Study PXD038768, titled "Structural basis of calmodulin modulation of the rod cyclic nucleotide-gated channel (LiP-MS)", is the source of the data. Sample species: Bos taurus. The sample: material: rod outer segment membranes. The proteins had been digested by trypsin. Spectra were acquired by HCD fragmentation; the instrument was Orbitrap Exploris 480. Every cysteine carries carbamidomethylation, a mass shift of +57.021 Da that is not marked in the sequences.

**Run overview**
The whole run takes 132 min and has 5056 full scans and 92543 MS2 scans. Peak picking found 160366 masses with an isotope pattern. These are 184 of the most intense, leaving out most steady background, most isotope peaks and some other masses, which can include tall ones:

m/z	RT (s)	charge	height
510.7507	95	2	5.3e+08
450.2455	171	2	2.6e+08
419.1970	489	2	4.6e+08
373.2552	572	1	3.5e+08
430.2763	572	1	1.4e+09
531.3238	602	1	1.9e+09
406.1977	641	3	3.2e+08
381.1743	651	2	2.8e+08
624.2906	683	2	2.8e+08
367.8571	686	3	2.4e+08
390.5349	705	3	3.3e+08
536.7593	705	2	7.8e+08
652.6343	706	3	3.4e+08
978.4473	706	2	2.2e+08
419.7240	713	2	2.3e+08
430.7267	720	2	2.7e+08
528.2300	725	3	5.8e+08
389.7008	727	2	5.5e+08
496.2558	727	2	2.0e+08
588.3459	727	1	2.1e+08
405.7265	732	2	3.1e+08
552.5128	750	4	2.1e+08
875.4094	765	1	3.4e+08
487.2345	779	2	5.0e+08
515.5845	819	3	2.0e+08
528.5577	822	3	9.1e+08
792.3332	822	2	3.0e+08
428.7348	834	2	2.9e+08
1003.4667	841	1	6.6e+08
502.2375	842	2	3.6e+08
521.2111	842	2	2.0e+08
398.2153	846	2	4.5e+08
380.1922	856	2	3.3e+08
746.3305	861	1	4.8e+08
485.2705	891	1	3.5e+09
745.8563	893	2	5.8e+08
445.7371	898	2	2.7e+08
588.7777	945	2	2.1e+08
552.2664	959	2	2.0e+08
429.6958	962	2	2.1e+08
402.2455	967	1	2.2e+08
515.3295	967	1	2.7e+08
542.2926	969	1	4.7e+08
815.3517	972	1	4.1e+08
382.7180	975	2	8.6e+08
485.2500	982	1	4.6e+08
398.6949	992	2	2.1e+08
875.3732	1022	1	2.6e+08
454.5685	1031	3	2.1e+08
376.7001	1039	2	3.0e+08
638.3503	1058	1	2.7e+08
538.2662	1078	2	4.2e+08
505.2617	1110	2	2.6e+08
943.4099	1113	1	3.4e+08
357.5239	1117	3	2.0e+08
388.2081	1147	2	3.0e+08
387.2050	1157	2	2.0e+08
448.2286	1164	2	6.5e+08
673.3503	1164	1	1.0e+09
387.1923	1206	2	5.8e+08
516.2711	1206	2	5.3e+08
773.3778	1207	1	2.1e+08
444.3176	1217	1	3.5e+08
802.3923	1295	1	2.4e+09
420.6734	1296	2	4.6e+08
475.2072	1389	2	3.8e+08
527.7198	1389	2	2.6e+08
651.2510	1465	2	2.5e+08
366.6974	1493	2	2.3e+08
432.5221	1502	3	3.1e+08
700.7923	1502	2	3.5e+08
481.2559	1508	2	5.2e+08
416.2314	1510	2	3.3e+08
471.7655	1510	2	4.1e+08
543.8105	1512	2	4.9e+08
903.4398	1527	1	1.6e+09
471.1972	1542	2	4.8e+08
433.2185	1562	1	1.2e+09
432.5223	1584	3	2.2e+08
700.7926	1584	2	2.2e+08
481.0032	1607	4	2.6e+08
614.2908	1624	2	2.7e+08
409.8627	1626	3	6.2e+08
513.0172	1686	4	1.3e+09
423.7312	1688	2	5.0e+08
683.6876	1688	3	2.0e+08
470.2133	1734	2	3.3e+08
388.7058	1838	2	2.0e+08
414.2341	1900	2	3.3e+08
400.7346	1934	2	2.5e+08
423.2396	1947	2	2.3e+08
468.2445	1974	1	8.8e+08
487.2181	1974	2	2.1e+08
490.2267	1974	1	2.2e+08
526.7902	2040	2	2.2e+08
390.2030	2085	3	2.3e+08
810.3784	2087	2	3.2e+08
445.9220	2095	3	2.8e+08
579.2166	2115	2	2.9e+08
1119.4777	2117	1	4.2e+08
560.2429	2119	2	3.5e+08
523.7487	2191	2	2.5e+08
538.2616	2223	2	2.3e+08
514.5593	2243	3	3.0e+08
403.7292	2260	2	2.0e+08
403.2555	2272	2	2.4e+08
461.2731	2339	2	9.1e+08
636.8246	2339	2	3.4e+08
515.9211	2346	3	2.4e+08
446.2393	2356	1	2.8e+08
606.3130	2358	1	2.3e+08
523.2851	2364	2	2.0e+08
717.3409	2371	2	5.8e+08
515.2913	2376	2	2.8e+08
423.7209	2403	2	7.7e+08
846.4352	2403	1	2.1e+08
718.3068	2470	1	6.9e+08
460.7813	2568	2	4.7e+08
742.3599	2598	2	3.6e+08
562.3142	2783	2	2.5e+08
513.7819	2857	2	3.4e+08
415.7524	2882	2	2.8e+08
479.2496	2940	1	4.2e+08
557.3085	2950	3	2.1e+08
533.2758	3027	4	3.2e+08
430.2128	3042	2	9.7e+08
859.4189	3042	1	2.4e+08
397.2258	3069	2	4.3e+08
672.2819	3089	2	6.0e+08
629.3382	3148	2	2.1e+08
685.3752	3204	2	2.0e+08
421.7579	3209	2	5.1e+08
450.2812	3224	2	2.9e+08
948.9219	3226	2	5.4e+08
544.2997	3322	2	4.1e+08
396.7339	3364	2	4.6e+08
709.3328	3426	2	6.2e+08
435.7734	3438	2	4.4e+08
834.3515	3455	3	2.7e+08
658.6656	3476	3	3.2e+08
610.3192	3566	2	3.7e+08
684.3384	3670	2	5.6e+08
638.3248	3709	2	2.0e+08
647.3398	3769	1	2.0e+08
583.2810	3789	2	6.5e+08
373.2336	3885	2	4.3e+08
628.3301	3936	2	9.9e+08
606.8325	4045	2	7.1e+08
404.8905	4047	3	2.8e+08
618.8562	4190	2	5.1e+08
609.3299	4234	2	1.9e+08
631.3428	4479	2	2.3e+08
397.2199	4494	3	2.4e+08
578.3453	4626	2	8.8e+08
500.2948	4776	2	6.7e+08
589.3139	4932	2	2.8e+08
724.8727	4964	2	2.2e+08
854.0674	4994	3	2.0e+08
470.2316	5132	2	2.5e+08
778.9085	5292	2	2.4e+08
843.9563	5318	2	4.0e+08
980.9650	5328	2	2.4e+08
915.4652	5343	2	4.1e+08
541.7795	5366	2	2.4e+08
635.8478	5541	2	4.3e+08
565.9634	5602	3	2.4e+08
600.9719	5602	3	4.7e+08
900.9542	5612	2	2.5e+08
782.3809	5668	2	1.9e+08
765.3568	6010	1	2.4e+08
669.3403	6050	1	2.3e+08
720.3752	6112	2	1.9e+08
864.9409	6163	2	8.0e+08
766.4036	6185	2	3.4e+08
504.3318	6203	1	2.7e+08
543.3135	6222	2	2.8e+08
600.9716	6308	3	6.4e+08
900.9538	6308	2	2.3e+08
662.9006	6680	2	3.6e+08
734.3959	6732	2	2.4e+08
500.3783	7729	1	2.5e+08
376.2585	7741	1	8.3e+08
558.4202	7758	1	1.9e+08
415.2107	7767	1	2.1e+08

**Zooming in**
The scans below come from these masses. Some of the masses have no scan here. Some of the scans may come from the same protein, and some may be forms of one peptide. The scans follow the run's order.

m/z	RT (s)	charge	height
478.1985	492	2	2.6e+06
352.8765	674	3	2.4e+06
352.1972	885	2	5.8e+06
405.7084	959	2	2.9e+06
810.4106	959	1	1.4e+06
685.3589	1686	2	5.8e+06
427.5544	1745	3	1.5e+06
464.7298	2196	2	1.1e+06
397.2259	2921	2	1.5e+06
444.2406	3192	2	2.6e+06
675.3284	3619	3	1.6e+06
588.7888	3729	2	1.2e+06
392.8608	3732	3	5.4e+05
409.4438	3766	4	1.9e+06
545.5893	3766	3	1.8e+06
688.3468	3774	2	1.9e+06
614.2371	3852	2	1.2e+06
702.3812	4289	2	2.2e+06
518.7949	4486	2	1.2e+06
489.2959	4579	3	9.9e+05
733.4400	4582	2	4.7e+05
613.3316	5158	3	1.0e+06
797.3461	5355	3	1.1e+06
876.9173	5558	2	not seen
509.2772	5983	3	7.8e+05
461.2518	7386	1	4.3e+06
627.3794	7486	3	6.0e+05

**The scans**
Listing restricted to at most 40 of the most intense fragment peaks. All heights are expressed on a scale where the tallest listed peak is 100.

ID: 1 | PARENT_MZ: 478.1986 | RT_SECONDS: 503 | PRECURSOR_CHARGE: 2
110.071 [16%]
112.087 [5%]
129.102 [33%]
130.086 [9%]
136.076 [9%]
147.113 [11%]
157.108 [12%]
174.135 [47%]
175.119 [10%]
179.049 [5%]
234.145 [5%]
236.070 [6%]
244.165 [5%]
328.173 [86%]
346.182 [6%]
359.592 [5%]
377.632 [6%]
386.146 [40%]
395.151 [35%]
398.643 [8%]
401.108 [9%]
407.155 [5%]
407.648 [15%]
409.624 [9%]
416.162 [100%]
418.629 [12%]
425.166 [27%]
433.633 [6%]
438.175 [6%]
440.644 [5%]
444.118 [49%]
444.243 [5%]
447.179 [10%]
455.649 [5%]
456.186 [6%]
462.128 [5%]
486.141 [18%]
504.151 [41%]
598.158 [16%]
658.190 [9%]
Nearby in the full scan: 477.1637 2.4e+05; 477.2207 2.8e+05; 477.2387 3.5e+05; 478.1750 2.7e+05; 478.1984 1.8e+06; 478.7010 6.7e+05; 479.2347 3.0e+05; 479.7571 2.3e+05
Top hit: no reliable match

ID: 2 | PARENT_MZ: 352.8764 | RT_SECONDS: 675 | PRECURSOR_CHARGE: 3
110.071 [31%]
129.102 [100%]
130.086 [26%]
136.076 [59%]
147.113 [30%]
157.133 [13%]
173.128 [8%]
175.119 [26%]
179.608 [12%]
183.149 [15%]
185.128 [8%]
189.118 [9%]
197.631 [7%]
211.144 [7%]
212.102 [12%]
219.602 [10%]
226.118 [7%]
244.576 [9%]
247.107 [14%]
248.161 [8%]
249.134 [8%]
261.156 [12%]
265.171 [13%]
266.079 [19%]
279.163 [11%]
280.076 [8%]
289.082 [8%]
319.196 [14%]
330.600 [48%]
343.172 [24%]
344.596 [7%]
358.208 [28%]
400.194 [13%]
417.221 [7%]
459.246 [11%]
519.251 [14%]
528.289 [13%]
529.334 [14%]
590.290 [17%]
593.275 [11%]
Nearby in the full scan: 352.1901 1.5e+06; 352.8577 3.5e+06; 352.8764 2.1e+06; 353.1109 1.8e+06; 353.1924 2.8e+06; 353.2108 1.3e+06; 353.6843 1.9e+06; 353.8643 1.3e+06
Top hit: RADGKPIATK
Probability correct: 0.99
From: Contactin 4 (CNTN4, E1BE12)
Fragment annotation: 147.11 y(1)+; 248.16 y(2)+; 319.20 y(3)+; 529.33 y(5)+; 265.17 y(5)++; 343.17 b(3)+; 400.19 b(4)+; 528.29 b(5)+; 129.10 y(1)-H2O+; 130.09 y(1)-NH3+

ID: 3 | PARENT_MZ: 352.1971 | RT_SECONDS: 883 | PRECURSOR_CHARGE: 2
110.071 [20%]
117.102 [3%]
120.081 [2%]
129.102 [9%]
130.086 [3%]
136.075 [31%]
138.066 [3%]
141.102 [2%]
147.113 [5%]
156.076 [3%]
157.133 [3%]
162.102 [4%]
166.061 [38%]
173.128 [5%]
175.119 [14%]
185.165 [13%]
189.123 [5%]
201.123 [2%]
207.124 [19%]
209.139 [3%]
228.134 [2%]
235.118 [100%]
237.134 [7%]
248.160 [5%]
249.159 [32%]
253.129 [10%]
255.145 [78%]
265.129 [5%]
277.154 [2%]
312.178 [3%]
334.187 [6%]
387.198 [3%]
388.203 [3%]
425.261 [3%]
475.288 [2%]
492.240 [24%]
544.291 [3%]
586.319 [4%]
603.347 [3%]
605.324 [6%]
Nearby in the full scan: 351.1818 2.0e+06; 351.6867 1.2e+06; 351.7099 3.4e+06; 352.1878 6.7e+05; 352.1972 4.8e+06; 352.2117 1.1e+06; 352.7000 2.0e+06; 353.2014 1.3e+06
Top hit: none found

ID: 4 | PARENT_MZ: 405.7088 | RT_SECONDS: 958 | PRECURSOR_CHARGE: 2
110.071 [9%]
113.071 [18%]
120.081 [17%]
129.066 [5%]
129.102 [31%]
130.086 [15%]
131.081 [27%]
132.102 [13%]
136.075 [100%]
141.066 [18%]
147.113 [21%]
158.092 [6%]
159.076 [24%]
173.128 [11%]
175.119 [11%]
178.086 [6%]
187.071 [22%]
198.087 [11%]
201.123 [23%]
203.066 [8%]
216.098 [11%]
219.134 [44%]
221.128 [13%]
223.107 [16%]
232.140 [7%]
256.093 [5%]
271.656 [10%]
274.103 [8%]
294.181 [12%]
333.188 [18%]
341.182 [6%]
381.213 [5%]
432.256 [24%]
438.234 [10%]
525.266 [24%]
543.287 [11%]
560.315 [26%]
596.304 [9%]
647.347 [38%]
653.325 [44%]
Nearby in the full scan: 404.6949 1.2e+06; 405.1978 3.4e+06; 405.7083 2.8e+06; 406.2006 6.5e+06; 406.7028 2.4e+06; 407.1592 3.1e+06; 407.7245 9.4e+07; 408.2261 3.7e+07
Top hit: YSQVTGR
Probability correct: 0.99
From: Hepatitis A virus cellular receptor 1 (MGC137099, Q2KII3)
Fragment annotation: 175.12 y(1)+; 232.14 y(2)+; 333.19 y(3)+; 432.26 y(4)+; 560.32 y(5)+; 647.35 y(6)+; 158.09 y(1)-NH3+; 543.29 y(5)-NH3+; 271.66 y(5)-H2O++; 223.11 a(2)+; 136.08 immonium Y

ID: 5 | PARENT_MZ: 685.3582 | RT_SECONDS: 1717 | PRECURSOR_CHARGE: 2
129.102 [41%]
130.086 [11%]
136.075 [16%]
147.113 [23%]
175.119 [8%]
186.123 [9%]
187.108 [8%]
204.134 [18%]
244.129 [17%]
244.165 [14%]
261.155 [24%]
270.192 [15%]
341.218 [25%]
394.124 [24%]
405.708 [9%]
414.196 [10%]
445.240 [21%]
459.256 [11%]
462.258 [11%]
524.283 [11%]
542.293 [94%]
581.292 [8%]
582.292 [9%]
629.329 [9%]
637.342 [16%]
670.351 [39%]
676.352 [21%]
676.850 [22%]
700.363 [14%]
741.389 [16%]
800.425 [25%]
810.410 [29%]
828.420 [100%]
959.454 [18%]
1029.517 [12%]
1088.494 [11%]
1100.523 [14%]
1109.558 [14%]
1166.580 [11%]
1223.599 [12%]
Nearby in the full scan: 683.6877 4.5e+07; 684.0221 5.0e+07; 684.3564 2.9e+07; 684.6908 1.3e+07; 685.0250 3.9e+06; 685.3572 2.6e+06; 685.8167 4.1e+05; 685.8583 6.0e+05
Top hit: RIPSTDASPPSGGK
Probability correct: 0.99
From: RAB22A, member RAS oncogene family (RAB22A, F1MHP4)
Fragment annotation: 147.11 y(1)+; 204.13 y(2)+; 261.16 y(3)+; 445.24 y(5)+; 542.29 y(6)+; 629.33 y(7)+; 700.36 y(8)+; 1100.52 y(12)+; 270.19 b(2)+; 670.35 b(6)+; 741.39 b(7)+; 828.42 b(8)+; 1109.56 b(11)+; 1166.58 b(12)+; 1223.60 b(13)+; 129.10 y(1)-H2O+; 130.09 y(1)-NH3+; 186.12 y(2)-H2O+; 187.11 y(2)-NH3+; 244.13 y(3)-NH3+; 524.28 y(6)-H2O+; 810.41 b(8)-H2O+; 405.71 b(8)-H2O++; 800.43 a(8)+; 676.35 parent-H2O++; 676.85 parent-NH3++

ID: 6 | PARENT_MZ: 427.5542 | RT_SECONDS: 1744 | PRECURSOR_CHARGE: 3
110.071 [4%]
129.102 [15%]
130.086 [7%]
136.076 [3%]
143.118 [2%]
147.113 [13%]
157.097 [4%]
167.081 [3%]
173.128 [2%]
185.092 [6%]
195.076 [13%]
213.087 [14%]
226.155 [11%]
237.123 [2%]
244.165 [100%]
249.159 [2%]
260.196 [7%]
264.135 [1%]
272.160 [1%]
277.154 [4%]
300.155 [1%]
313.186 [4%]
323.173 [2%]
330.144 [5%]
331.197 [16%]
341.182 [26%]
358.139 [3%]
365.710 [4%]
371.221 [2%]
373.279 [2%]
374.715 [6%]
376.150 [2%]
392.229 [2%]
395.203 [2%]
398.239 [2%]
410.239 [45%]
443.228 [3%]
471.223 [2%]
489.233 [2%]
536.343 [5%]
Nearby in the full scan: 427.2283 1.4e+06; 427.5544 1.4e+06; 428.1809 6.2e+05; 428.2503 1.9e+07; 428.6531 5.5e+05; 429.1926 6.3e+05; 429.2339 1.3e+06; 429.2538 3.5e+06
Top hit: GLHEAHQLYGR
Probability correct: 0.60
From: Glutathione hydrolase 7 (GGT7, Q0V8L2), if the peptide is right
Fragment annotation: 395.20 y(3)+; 143.12 a(2)+; 110.07 immonium H; 136.08 immonium Y

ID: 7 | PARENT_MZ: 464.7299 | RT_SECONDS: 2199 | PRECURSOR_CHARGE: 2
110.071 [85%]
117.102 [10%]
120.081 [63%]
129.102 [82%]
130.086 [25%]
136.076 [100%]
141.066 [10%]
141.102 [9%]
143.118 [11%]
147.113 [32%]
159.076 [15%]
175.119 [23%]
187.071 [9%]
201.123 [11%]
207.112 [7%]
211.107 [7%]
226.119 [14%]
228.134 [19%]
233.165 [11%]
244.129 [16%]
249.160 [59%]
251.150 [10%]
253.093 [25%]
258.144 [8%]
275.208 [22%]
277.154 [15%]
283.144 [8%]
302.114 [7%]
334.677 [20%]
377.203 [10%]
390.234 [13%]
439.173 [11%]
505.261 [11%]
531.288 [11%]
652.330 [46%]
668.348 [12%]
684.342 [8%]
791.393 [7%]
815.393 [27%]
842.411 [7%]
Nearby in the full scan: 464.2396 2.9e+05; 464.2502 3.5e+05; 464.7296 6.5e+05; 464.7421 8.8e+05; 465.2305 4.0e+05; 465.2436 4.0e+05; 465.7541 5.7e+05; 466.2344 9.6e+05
Top hit: HDWITEK
Probability correct: 0.95
From: Dihydropteridine reductase (QDPR, Q3T0Z7)
Fragment annotation: 147.11 y(1)+; 377.20 y(3)+; 791.39 y(6)+; 253.09 b(2)+; 439.17 b(3)+; 129.10 y(1)-H2O+; 130.09 y(1)-NH3+; 258.14 y(2)-H2O+; 110.07 immonium H

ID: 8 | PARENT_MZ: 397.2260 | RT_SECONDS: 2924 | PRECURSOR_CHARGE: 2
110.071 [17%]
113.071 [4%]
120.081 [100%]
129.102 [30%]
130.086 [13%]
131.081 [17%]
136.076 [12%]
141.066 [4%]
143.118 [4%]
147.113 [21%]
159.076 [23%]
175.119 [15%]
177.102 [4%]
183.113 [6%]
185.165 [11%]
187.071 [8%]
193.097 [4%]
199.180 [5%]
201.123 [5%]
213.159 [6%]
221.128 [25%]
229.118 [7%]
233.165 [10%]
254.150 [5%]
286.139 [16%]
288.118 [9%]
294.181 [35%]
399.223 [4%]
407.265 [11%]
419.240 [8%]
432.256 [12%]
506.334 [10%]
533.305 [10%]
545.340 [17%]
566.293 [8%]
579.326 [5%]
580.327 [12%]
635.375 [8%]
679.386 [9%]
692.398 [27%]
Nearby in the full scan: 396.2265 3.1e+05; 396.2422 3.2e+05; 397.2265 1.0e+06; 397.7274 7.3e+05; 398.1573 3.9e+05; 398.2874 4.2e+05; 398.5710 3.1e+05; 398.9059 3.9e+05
Top hit: TGEVIFK
Probability correct: 0.99
From: Bardet-Biedl syndrome 2 protein homolog (BBS2, Q32L13)
Fragment annotation: 147.11 y(1)+; 294.18 y(2)+; 407.27 y(3)+; 506.33 y(4)+; 635.38 y(5)+; 692.40 y(6)+; 159.08 b(2)+; 288.12 b(3)+; 129.10 y(1)-H2O+; 130.09 y(1)-NH3+; 141.07 b(2)-H2O+; 131.08 a(2)+; 185.17 int. VI-CO; 187.07 int. GE; 201.12 int. EV-CO; 213.16 int. VI; 229.12 int. EV; 286.14 int. GEV; 399.22 int. GEVI; 120.08 immonium F

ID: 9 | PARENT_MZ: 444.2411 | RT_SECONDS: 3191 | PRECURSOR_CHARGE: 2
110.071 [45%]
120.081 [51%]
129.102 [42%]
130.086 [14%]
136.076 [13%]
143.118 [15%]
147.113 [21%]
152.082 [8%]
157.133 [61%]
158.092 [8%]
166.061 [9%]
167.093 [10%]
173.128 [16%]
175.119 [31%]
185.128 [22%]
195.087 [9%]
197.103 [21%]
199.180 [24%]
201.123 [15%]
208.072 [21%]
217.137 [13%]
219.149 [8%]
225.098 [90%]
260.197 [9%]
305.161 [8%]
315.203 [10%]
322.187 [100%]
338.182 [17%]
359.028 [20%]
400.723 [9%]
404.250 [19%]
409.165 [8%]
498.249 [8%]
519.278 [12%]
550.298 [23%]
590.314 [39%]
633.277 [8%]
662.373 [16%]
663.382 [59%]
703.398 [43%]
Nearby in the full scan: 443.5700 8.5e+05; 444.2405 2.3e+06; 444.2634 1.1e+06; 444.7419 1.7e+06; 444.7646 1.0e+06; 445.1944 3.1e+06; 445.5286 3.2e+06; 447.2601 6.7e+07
Top hit: SHLIDFR
Probability correct: 0.98
From: Glutathione hydrolase 7 (GGT7, Q0V8L2)
Fragment annotation: 175.12 y(1)+; 322.19 y(2)+; 550.30 y(4)+; 663.38 y(5)+; 400.72 y(6)++; 225.10 b(2)+; 338.18 b(3)+; 158.09 y(1)-NH3+; 305.16 y(2)-NH3+; 197.10 a(2)+; 110.07 immonium H; 120.08 immonium F

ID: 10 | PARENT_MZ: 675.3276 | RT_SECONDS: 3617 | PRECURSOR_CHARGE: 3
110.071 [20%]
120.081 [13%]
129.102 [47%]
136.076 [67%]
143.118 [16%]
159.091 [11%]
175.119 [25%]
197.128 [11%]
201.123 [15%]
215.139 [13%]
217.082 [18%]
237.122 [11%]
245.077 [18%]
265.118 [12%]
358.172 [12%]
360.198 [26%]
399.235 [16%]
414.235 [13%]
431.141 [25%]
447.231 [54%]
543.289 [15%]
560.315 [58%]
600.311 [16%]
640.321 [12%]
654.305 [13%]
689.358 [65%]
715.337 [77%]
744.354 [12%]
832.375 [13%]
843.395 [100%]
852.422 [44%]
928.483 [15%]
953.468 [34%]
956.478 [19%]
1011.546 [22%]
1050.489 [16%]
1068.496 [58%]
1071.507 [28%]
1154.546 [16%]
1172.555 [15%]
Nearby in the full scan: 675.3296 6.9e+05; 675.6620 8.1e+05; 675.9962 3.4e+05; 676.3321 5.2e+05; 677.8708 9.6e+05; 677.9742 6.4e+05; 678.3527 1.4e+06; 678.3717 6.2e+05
Top hit: RIEGSGDQIDTYELSGGAR
Probability correct: 0.99
From: Dynamin-1 (DNM1, Q08DF4)
Fragment annotation: 175.12 y(1)+; 360.20 y(4)+; 447.23 y(5)+; 560.32 y(6)+; 689.36 y(7)+; 852.42 y(8)+; 953.47 y(9)+; 1068.50 y(10)+; 399.24 b(3)+; 543.29 b(5)+; 600.31 b(6)+; 715.34 b(7)+; 358.17 b(7)++; 843.40 b(8)+; 956.48 b(9)+; 1071.51 b(10)+; 1172.56 b(11)+; 1050.49 y(10)-H2O+; 1154.55 b(11)-H2O+; 928.48 a(9)+; 201.12 int. LS; 217.08 int. DT; 237.12 int. TY-CO; 265.12 int. TY; 136.08 immonium Y

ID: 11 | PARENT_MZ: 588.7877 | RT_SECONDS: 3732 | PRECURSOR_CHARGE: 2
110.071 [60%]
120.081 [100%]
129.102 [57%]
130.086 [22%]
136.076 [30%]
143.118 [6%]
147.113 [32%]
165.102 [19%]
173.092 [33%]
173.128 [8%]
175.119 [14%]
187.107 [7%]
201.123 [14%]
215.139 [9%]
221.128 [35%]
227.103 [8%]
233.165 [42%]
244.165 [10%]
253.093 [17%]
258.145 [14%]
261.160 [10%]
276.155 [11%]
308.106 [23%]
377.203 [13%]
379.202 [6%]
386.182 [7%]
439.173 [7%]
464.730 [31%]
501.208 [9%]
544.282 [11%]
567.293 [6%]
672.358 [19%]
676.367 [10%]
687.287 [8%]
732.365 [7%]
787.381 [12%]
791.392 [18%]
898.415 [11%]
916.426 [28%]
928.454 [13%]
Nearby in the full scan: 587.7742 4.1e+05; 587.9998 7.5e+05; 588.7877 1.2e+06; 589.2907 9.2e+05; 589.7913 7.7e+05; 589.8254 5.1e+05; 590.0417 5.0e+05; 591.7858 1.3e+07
Against scan 7, the neutral mass is about 248.12 Da heavier. Recurring here: that scan's y(1)+, y(3)+ and y(6)+. Shifted by that mass: that scan's b(2)+ to 501.21 (b(4)+ here), b(3)+ to 687.29 (b(5)+ here).
Top hit: TFHDWITEK
Probability correct: 0.99
From: Dihydropteridine reductase (QDPR, Q3T0Z7)
Fragment annotation: 147.11 y(1)+; 276.16 y(2)+; 377.20 y(3)+; 676.37 y(5)+; 791.39 y(6)+; 928.45 y(7)+; 464.73 y(7)++; 386.18 b(3)+; 501.21 b(4)+; 687.29 b(5)+; 129.10 y(1)-H2O+; 130.09 y(1)-NH3+; 258.15 y(2)-H2O+; 221.13 a(2)+; 215.14 int. IT; 253.09 int. HD; 439.17 int. HDW; 110.07 immonium H; 120.08 immonium F

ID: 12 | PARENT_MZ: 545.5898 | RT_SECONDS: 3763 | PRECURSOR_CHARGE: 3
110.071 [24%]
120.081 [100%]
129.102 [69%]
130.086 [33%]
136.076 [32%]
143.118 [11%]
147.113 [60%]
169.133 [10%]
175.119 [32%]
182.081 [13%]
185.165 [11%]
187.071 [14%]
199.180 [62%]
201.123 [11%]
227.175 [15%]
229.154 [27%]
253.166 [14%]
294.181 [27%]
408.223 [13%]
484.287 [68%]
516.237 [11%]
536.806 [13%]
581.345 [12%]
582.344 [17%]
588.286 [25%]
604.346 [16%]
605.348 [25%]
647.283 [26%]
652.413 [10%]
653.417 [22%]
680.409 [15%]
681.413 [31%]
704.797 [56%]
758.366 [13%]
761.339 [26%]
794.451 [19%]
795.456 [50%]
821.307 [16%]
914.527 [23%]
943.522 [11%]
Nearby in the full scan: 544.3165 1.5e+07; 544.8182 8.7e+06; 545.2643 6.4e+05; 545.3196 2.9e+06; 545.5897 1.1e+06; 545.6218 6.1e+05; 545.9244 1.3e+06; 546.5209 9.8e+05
Top hit: LIDFDRDGDHFER
Probability correct: 0.99
From: Contactin 4 (CNTN4, E1BE12)
Fragment annotation: 175.12 y(1)+; 588.29 y(4)+; 516.24 y(8)++; 647.28 y(10)++; 704.80 y(11)++; 761.34 y(12)++; 227.18 b(2)+; 199.18 a(2)+; 110.07 immonium H; 120.08 immonium F
Probable co-eluting peptide: LRVDPVNFK (2+, m/z 544.32): 147.11 y(1)+; 294.18 y(2)+; 408.22 y(3)+; 484.29 b(4)+; 604.35 y(5)+; 680.41 b(6)+; 794.45 b(7)+

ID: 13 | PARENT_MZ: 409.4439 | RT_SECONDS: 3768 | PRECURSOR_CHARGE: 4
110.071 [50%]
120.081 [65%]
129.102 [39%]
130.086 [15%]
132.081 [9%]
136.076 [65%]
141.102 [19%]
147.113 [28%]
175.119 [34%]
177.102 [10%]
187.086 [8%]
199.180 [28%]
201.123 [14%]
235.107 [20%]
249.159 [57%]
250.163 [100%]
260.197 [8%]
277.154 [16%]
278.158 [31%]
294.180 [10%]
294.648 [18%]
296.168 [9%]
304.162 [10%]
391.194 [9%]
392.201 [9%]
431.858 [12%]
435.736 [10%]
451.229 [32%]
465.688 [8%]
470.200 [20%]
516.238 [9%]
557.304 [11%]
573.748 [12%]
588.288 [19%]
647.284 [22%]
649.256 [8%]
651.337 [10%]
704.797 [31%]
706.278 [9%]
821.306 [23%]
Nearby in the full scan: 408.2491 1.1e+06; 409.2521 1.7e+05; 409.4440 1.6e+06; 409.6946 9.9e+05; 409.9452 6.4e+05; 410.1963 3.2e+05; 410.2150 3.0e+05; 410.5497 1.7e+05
Same neutral mass as scan 12, at another charge and at about the same time. Recurring here: scan 12's y(1)+, y(4)+, y(8)++, y(10)++ and y(11)++.
Top hit: LIDFDRDGDHFER
Probability correct: 0.99
From: Contactin 4 (CNTN4, E1BE12)
Fragment annotation: 175.12 y(1)+; 304.16 y(2)+; 451.23 y(3)+; 588.29 y(4)+; 294.65 y(4)++; 235.11 y(5)+++; 516.24 y(8)++; 573.75 y(9)++; 647.28 y(10)++; 431.86 y(10)+++; 704.80 y(11)++; 470.20 y(11)+++; 199.18 a(2)+; 110.07 immonium H; 120.08 immonium F

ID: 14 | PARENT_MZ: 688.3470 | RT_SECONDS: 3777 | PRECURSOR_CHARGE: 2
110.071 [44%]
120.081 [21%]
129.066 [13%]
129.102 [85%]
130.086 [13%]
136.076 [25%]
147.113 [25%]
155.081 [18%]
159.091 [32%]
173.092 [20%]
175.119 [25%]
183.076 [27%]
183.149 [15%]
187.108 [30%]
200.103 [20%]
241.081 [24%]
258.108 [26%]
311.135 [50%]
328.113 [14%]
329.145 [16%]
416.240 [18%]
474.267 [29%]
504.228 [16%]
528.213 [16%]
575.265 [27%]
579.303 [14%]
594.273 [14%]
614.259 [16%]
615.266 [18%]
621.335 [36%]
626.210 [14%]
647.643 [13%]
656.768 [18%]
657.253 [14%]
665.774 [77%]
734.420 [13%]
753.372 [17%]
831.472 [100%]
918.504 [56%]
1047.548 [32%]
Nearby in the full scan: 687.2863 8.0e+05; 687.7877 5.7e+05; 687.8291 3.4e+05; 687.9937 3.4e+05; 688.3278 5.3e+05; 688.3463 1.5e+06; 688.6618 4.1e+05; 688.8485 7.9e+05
Top hit: EAQESPLFNNVK
Probability correct: 0.99
From: Vacuolar protein-sorting-associated protein 25 (VPS25, Q5E9A6)
Fragment annotation: 147.11 y(1)+; 474.27 y(4)+; 621.34 y(5)+; 734.42 y(6)+; 831.47 y(7)+; 416.24 y(7)++; 918.50 y(8)+; 1047.55 y(9)+; 329.15 b(3)+; 129.10 y(1)-H2O+; 130.09 y(1)-NH3+; 579.30 y(10)-H2O++; 183.08 b(2)-H2O+; 311.14 b(3)-H2O+; 173.09 a(2)+; 200.10 int. AQ; 258.11 int. QE; 120.08 immonium F

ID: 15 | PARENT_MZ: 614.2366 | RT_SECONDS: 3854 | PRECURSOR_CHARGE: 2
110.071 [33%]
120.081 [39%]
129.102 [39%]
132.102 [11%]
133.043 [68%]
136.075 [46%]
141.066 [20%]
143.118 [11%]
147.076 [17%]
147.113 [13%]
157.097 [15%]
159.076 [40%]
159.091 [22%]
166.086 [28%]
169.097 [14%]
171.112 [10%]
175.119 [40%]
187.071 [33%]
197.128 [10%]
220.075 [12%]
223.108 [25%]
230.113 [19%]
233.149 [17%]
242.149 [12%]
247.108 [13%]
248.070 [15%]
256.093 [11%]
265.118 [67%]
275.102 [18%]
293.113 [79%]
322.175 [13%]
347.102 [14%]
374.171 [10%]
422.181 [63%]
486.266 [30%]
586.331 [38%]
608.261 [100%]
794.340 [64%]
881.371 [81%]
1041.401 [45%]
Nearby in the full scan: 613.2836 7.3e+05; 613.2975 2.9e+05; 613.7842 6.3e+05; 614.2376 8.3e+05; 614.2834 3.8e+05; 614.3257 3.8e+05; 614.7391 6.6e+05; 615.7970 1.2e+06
Top hit: GECSWWSCR
Probability correct: 0.99
From: Hepatitis A virus cellular receptor 1 (MGC137099, Q2KII3)
Fragment annotation: 175.12 y(1)+; 422.18 y(3)+; 608.26 y(4)+; 794.34 y(5)+; 881.37 y(6)+; 1041.40 y(7)+; 187.07 b(2)+; 347.10 b(3)+; 159.08 a(2)+; 220.08 int. CS-CO; 248.07 int. CS; 133.04 immonium C(cam); 159.09 immonium W

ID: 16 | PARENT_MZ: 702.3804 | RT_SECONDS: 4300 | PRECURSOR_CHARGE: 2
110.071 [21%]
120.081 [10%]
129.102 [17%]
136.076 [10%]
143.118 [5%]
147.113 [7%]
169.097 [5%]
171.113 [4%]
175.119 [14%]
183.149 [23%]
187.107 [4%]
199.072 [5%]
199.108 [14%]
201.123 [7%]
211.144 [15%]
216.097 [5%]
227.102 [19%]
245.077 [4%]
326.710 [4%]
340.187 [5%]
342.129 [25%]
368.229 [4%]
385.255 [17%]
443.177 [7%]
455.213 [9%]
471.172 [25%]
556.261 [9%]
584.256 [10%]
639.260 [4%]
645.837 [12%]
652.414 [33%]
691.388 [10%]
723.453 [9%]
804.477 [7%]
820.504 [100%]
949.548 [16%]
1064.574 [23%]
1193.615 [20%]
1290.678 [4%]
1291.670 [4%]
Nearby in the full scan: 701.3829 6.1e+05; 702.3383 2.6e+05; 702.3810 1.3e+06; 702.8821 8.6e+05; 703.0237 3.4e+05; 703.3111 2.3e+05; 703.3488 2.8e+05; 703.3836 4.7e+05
Top hit: LPEDEPAPAVPLR
Probability correct: 0.99
From: Glutathione hydrolase 7 (GGT7, Q0V8L2)
Fragment annotation: 175.12 y(1)+; 385.26 y(3)+; 652.41 y(6)+; 326.71 y(6)++; 723.45 y(7)+; 820.50 y(8)+; 949.55 y(9)+; 1064.57 y(10)+; 1193.62 y(11)+; 1290.68 y(12)+; 645.84 y(12)++; 211.14 b(2)+; 340.19 b(3)+; 455.21 b(4)+; 584.26 b(5)+; 368.23 y(3)-NH3+; 183.15 a(2)+; 556.26 a(5)+; 143.12 int. AV-CO; 169.10 int. PA; 171.11 int. AV; 199.11 int. PE-CO; 227.10 int. PE; 245.08 int. ED; 342.13 int. PED; 471.17 int. PEDE; 639.26 int. PEDEPA

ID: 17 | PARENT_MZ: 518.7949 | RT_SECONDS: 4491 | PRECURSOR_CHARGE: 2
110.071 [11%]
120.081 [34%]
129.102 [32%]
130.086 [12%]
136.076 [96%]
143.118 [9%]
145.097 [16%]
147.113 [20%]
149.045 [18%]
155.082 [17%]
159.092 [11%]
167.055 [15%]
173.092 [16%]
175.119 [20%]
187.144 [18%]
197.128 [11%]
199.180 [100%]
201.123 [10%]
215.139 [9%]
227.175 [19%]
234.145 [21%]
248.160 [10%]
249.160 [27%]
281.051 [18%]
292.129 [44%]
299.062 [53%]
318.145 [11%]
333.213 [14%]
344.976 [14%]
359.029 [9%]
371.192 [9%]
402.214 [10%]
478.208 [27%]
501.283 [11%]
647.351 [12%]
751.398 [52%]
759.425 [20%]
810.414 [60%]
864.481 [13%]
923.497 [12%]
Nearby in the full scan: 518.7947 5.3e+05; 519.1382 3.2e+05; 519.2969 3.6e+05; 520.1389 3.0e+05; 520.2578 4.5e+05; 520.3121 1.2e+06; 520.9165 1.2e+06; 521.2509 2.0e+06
Top hit: LIYQWVSK
Probability correct: 0.90
From: Vacuolar protein-sorting-associated protein 25 (VPS25, Q5E9A6)
Fragment annotation: 147.11 y(1)+; 234.15 y(2)+; 333.21 y(3)+; 647.35 y(5)+; 810.41 y(6)+; 923.50 y(7)+; 227.18 b(2)+; 129.10 y(1)-H2O+; 130.09 y(1)-NH3+; 501.28 y(4)-H2O+; 199.18 a(2)+; 292.13 int. YQ; 478.21 int. YQW; 136.08 immonium Y; 159.09 immonium W

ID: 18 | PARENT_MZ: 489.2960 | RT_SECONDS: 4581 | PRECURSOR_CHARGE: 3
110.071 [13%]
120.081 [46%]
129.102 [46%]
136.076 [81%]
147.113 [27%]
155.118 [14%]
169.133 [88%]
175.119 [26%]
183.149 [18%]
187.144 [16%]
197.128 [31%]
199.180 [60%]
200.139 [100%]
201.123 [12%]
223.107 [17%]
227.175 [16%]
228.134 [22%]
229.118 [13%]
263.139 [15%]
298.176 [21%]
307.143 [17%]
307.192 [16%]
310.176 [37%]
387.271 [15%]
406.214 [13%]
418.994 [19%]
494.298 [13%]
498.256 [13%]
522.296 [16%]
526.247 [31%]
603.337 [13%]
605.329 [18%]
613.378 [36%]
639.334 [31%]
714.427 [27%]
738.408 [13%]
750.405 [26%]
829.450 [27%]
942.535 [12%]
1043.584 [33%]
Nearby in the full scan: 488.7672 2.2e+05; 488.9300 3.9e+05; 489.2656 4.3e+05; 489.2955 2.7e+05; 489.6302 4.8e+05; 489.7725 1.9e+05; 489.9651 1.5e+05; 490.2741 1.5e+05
Top hit: LLPVTLDTPVNRK
Probability correct: 0.99
From: Dihydropteridine reductase (QDPR, Q3T0Z7)
Fragment annotation: 147.11 y(1)+; 613.38 y(5)+; 307.19 y(5)++; 714.43 y(6)+; 829.45 y(7)+; 942.54 y(8)+; 1043.58 y(9)+; 522.30 y(9)++; 227.18 b(2)+; 129.10 y(1)-H2O+; 199.18 a(2)+; 298.18 int. PVT

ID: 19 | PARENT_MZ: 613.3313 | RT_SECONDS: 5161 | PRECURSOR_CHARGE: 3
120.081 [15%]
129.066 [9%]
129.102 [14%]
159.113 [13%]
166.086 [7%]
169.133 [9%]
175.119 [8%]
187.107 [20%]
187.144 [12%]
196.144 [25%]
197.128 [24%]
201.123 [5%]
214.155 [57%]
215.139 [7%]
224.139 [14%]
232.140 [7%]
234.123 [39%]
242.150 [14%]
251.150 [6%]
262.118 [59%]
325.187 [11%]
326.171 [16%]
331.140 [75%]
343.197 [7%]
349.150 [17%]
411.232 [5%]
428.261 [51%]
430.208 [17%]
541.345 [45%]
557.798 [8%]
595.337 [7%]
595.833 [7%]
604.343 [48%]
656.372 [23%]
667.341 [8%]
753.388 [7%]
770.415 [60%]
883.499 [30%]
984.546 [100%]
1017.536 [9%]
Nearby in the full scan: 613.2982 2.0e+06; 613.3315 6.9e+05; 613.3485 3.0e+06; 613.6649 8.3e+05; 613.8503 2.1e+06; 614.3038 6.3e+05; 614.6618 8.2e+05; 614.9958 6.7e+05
Top hit: KVPVGDQPPDIEFQIR
Probability correct: 0.45
From: Dynamin-1 (DNM1, Q08DF4), if the peptide is right
Fragment annotation: 175.12 y(1)+; 1017.54 y(8)+; 557.80 y(9)++; 411.23 b(8)++; 120.08 immonium F

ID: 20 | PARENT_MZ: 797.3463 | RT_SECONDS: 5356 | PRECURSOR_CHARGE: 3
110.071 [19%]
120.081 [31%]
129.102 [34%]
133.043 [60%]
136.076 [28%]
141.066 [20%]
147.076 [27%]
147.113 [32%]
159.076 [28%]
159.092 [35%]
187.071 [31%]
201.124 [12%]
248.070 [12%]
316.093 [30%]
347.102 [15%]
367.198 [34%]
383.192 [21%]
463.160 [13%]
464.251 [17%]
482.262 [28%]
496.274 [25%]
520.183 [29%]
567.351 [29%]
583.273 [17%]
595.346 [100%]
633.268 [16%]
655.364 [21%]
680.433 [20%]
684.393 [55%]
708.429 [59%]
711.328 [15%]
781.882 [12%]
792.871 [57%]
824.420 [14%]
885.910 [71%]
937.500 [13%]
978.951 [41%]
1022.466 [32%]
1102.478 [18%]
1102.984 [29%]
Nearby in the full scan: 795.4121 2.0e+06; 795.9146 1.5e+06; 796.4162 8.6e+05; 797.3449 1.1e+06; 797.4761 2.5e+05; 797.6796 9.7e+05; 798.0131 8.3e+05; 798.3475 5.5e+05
Top hit: GECSWWSCREDIIQTDGYK
Probability correct: 0.99
From: Hepatitis A virus cellular receptor 1 (MGC137099, Q2KII3)
Fragment annotation: 147.11 y(1)+; 367.20 y(3)+; 583.27 y(5)+; 711.33 y(6)+; 824.42 y(7)+; 937.50 y(8)+; 792.87 y(13)++; 885.91 y(14)++; 978.95 y(15)++; 1022.47 y(16)++; 1102.48 y(17)++; 187.07 b(2)+; 347.10 b(3)+; 129.10 y(1)-H2O+; 147.08 y(2)-NH3++; 159.08 a(2)+; 248.07 int. CS; 133.04 immonium C(cam); 136.08 immonium Y; 159.09 immonium W; 1102.98 y(17)++ 13C

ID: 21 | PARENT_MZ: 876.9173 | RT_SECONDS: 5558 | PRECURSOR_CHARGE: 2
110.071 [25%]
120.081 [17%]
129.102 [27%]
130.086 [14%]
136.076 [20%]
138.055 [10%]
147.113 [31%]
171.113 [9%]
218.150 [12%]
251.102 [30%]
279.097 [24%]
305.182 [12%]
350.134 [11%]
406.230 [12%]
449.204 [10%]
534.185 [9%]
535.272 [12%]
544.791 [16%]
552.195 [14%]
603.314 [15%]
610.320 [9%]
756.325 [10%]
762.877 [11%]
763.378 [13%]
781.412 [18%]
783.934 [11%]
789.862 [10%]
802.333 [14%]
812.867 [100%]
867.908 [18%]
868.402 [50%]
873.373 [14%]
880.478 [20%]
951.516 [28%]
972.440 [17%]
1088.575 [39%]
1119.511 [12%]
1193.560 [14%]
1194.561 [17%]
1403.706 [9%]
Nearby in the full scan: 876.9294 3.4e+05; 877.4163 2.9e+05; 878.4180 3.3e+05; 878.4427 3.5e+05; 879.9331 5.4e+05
Top hit: DYADSIHAVFVETSAK
Probability correct: 0.90
From: RAB22A, member RAS oncogene family (RAB22A, F1MHP4)
Fragment annotation: 147.11 y(1)+; 218.15 y(2)+; 305.18 y(3)+; 406.23 y(4)+; 535.27 y(5)+; 781.41 y(7)+; 880.48 y(8)+; 951.52 y(9)+; 1088.58 y(10)+; 544.79 y(10)++; 1403.71 y(13)+; 279.10 b(2)+; 350.13 b(3)+; 552.20 b(5)+; 802.33 b(7)+; 873.37 b(8)+; 972.44 b(9)+; 1119.51 b(10)+; 129.10 y(1)-H2O+; 130.09 y(1)-NH3+; 534.19 b(5)-H2O+; 251.10 a(2)+; 171.11 int. AV; 110.07 immonium H; 120.08 immonium F; 136.08 immonium Y

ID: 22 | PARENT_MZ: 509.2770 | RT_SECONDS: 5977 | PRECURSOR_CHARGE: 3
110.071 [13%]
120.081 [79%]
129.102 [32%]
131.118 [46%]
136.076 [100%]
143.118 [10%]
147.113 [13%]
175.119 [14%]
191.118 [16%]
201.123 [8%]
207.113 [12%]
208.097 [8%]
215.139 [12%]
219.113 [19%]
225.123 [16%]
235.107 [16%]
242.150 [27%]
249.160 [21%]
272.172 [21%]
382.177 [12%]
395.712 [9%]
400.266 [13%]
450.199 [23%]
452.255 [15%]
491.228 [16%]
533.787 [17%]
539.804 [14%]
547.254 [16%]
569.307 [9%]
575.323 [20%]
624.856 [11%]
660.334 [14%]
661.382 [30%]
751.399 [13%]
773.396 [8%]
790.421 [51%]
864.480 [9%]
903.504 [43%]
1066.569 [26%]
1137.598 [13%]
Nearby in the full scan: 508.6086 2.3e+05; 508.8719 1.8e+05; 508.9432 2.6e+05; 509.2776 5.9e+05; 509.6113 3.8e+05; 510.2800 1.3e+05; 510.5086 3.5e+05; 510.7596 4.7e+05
Top hit: LQFAYLENFKPR
Probability correct: 0.99
From: Contactin 4 (CNTN4, E1BE12)
Fragment annotation: 175.12 y(1)+; 272.17 y(2)+; 400.27 y(3)+; 661.38 y(5)+; 790.42 y(6)+; 395.71 y(6)++; 903.50 y(7)+; 452.26 y(7)++; 1066.57 y(8)+; 533.79 y(8)++; 1137.60 y(9)+; 569.31 y(9)++; 242.15 b(2)+; 773.40 y(6)-NH3+; 225.12 b(2)-NH3+; 191.12 int. FA-CO; 207.11 int. AY-CO; 219.11 int. FA; 235.11 int. AY; 382.18 int. FAY; 120.08 immonium F; 136.08 immonium Y

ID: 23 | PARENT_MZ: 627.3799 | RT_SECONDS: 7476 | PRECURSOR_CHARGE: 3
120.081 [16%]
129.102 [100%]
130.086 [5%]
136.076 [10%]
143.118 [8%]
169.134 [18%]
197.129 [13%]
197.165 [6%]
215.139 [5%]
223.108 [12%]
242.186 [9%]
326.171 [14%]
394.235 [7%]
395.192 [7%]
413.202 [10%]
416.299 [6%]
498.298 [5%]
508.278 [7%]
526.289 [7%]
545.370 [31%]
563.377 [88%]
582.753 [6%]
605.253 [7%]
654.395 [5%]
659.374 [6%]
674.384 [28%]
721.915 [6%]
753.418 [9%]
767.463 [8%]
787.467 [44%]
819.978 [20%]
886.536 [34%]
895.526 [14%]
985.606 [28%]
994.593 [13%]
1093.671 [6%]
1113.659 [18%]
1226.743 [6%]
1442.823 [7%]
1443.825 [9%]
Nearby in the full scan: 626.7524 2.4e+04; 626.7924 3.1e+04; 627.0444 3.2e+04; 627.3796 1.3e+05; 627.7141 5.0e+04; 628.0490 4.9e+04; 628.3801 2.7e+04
Top hit: KLPVESIQVVLEELRK
Probability correct: 0.99
From: Vacuolar protein-sorting-associated protein 25 (VPS25, Q5E9A6)
Fragment annotation: 416.30 y(3)+; 674.38 y(5)+; 787.47 y(6)+; 394.24 y(6)++; 886.54 y(7)+; 985.61 y(8)+; 1113.66 y(9)+; 1226.74 y(10)+; 1442.82 y(12)+; 721.92 y(12)++; 819.98 y(14)++; 242.19 b(2)+; 767.46 b(7)+; 895.53 b(8)+; 994.59 b(9)+; 1093.67 b(10)+; 129.10 y(1)-H2O+; 130.09 y(1)-NH3+; 169.13 int. PV-CO; 197.13 int. PV; 326.17 int. PVE; 413.20 int. PVES; 526.29 int. PVESI; 1443.83 y(12)+ 13C

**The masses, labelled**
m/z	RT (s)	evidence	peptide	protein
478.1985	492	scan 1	unlabelled	-
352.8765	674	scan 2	RADGKPIATK	CNTN4
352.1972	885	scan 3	unlabelled	-
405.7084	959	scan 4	YSQVTGR	Hepatitis A virus cellular receptor 1 (Q2KII3)
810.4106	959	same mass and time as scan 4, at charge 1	YSQVTGR	Hepatitis A virus cellular receptor 1 (Q2KII3)
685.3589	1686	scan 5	RIPSTDASPPSGGK	RAB22A
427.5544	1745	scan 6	GLHEAHQLYGR (uncertain)	GGT7, if the peptide is right
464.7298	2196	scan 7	HDWITEK	QDPR
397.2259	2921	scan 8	TGEVIFK	BBS2
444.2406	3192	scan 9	SHLIDFR	GGT7
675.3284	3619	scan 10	RIEGSGDQIDTYELSGGAR	DNM1
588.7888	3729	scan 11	TFHDWITEK	QDPR
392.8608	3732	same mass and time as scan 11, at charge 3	TFHDWITEK	QDPR
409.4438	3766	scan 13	LIDFDRDGDHFER	CNTN4
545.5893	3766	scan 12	LIDFDRDGDHFER	CNTN4
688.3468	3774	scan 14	EAQESPLFNNVK	VPS25
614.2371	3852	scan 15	GECSWWSCR	Hepatitis A virus cellular receptor 1 (Q2KII3)
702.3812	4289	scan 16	LPEDEPAPAVPLR	GGT7
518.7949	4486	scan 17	LIYQWVSK	VPS25
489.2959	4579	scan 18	LLPVTLDTPVNRK	QDPR
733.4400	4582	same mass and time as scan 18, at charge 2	LLPVTLDTPVNRK	QDPR
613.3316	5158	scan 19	KVPVGDQPPDIEFQIR (only a guess)	DNM1, if the peptide is right
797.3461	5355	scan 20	GECSWWSCREDIIQTDGYK	Hepatitis A virus cellular receptor 1 (Q2KII3)
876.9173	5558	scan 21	DYADSIHAVFVETSAK	RAB22A
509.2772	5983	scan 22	LQFAYLENFKPR	CNTN4
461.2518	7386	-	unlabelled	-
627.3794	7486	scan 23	KLPVESIQVVLEELRK	VPS25

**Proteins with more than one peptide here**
- Scans 2, 12, 13 and 22: 3 peptides of Contactin 4 (CNTN4, E1BE12). These scans cover residues 116-127, 261-270 and 539-551 of its 1026 residues.
- Scans 4, 15 and 20: 3 peptides of Hepatitis A virus cellular receptor 1 (MGC137099, Q2KII3). These scans cover residues 21-27 and 50-68 of its 131 residues.
- Scans 5 and 21: 2 peptides of RAB22A, member RAS oncogene family (RAB22A, F1MHP4). These scans cover residues 135-150 and 165-178 of its 194 residues.
- Scans 7, 11 and 18: 3 peptides of Dihydropteridine reductase (QDPR, Q3T0Z7). These scans cover residues 178-190 and 209-217 of its 242 residues.
- Scans 9 and 16: 2 peptides of Glutathione hydrolase 7 (GGT7, Q0V8L2). These scans cover residues 30-42 and 200-206 of its 662 residues. Scan 6 may belong here too.
- Scans 14, 17 and 23: 3 peptides of Vacuolar protein-sorting-associated protein 25 (VPS25, Q5E9A6). These scans cover residues 53-64, 68-83 and 110-117 of its 176 residues.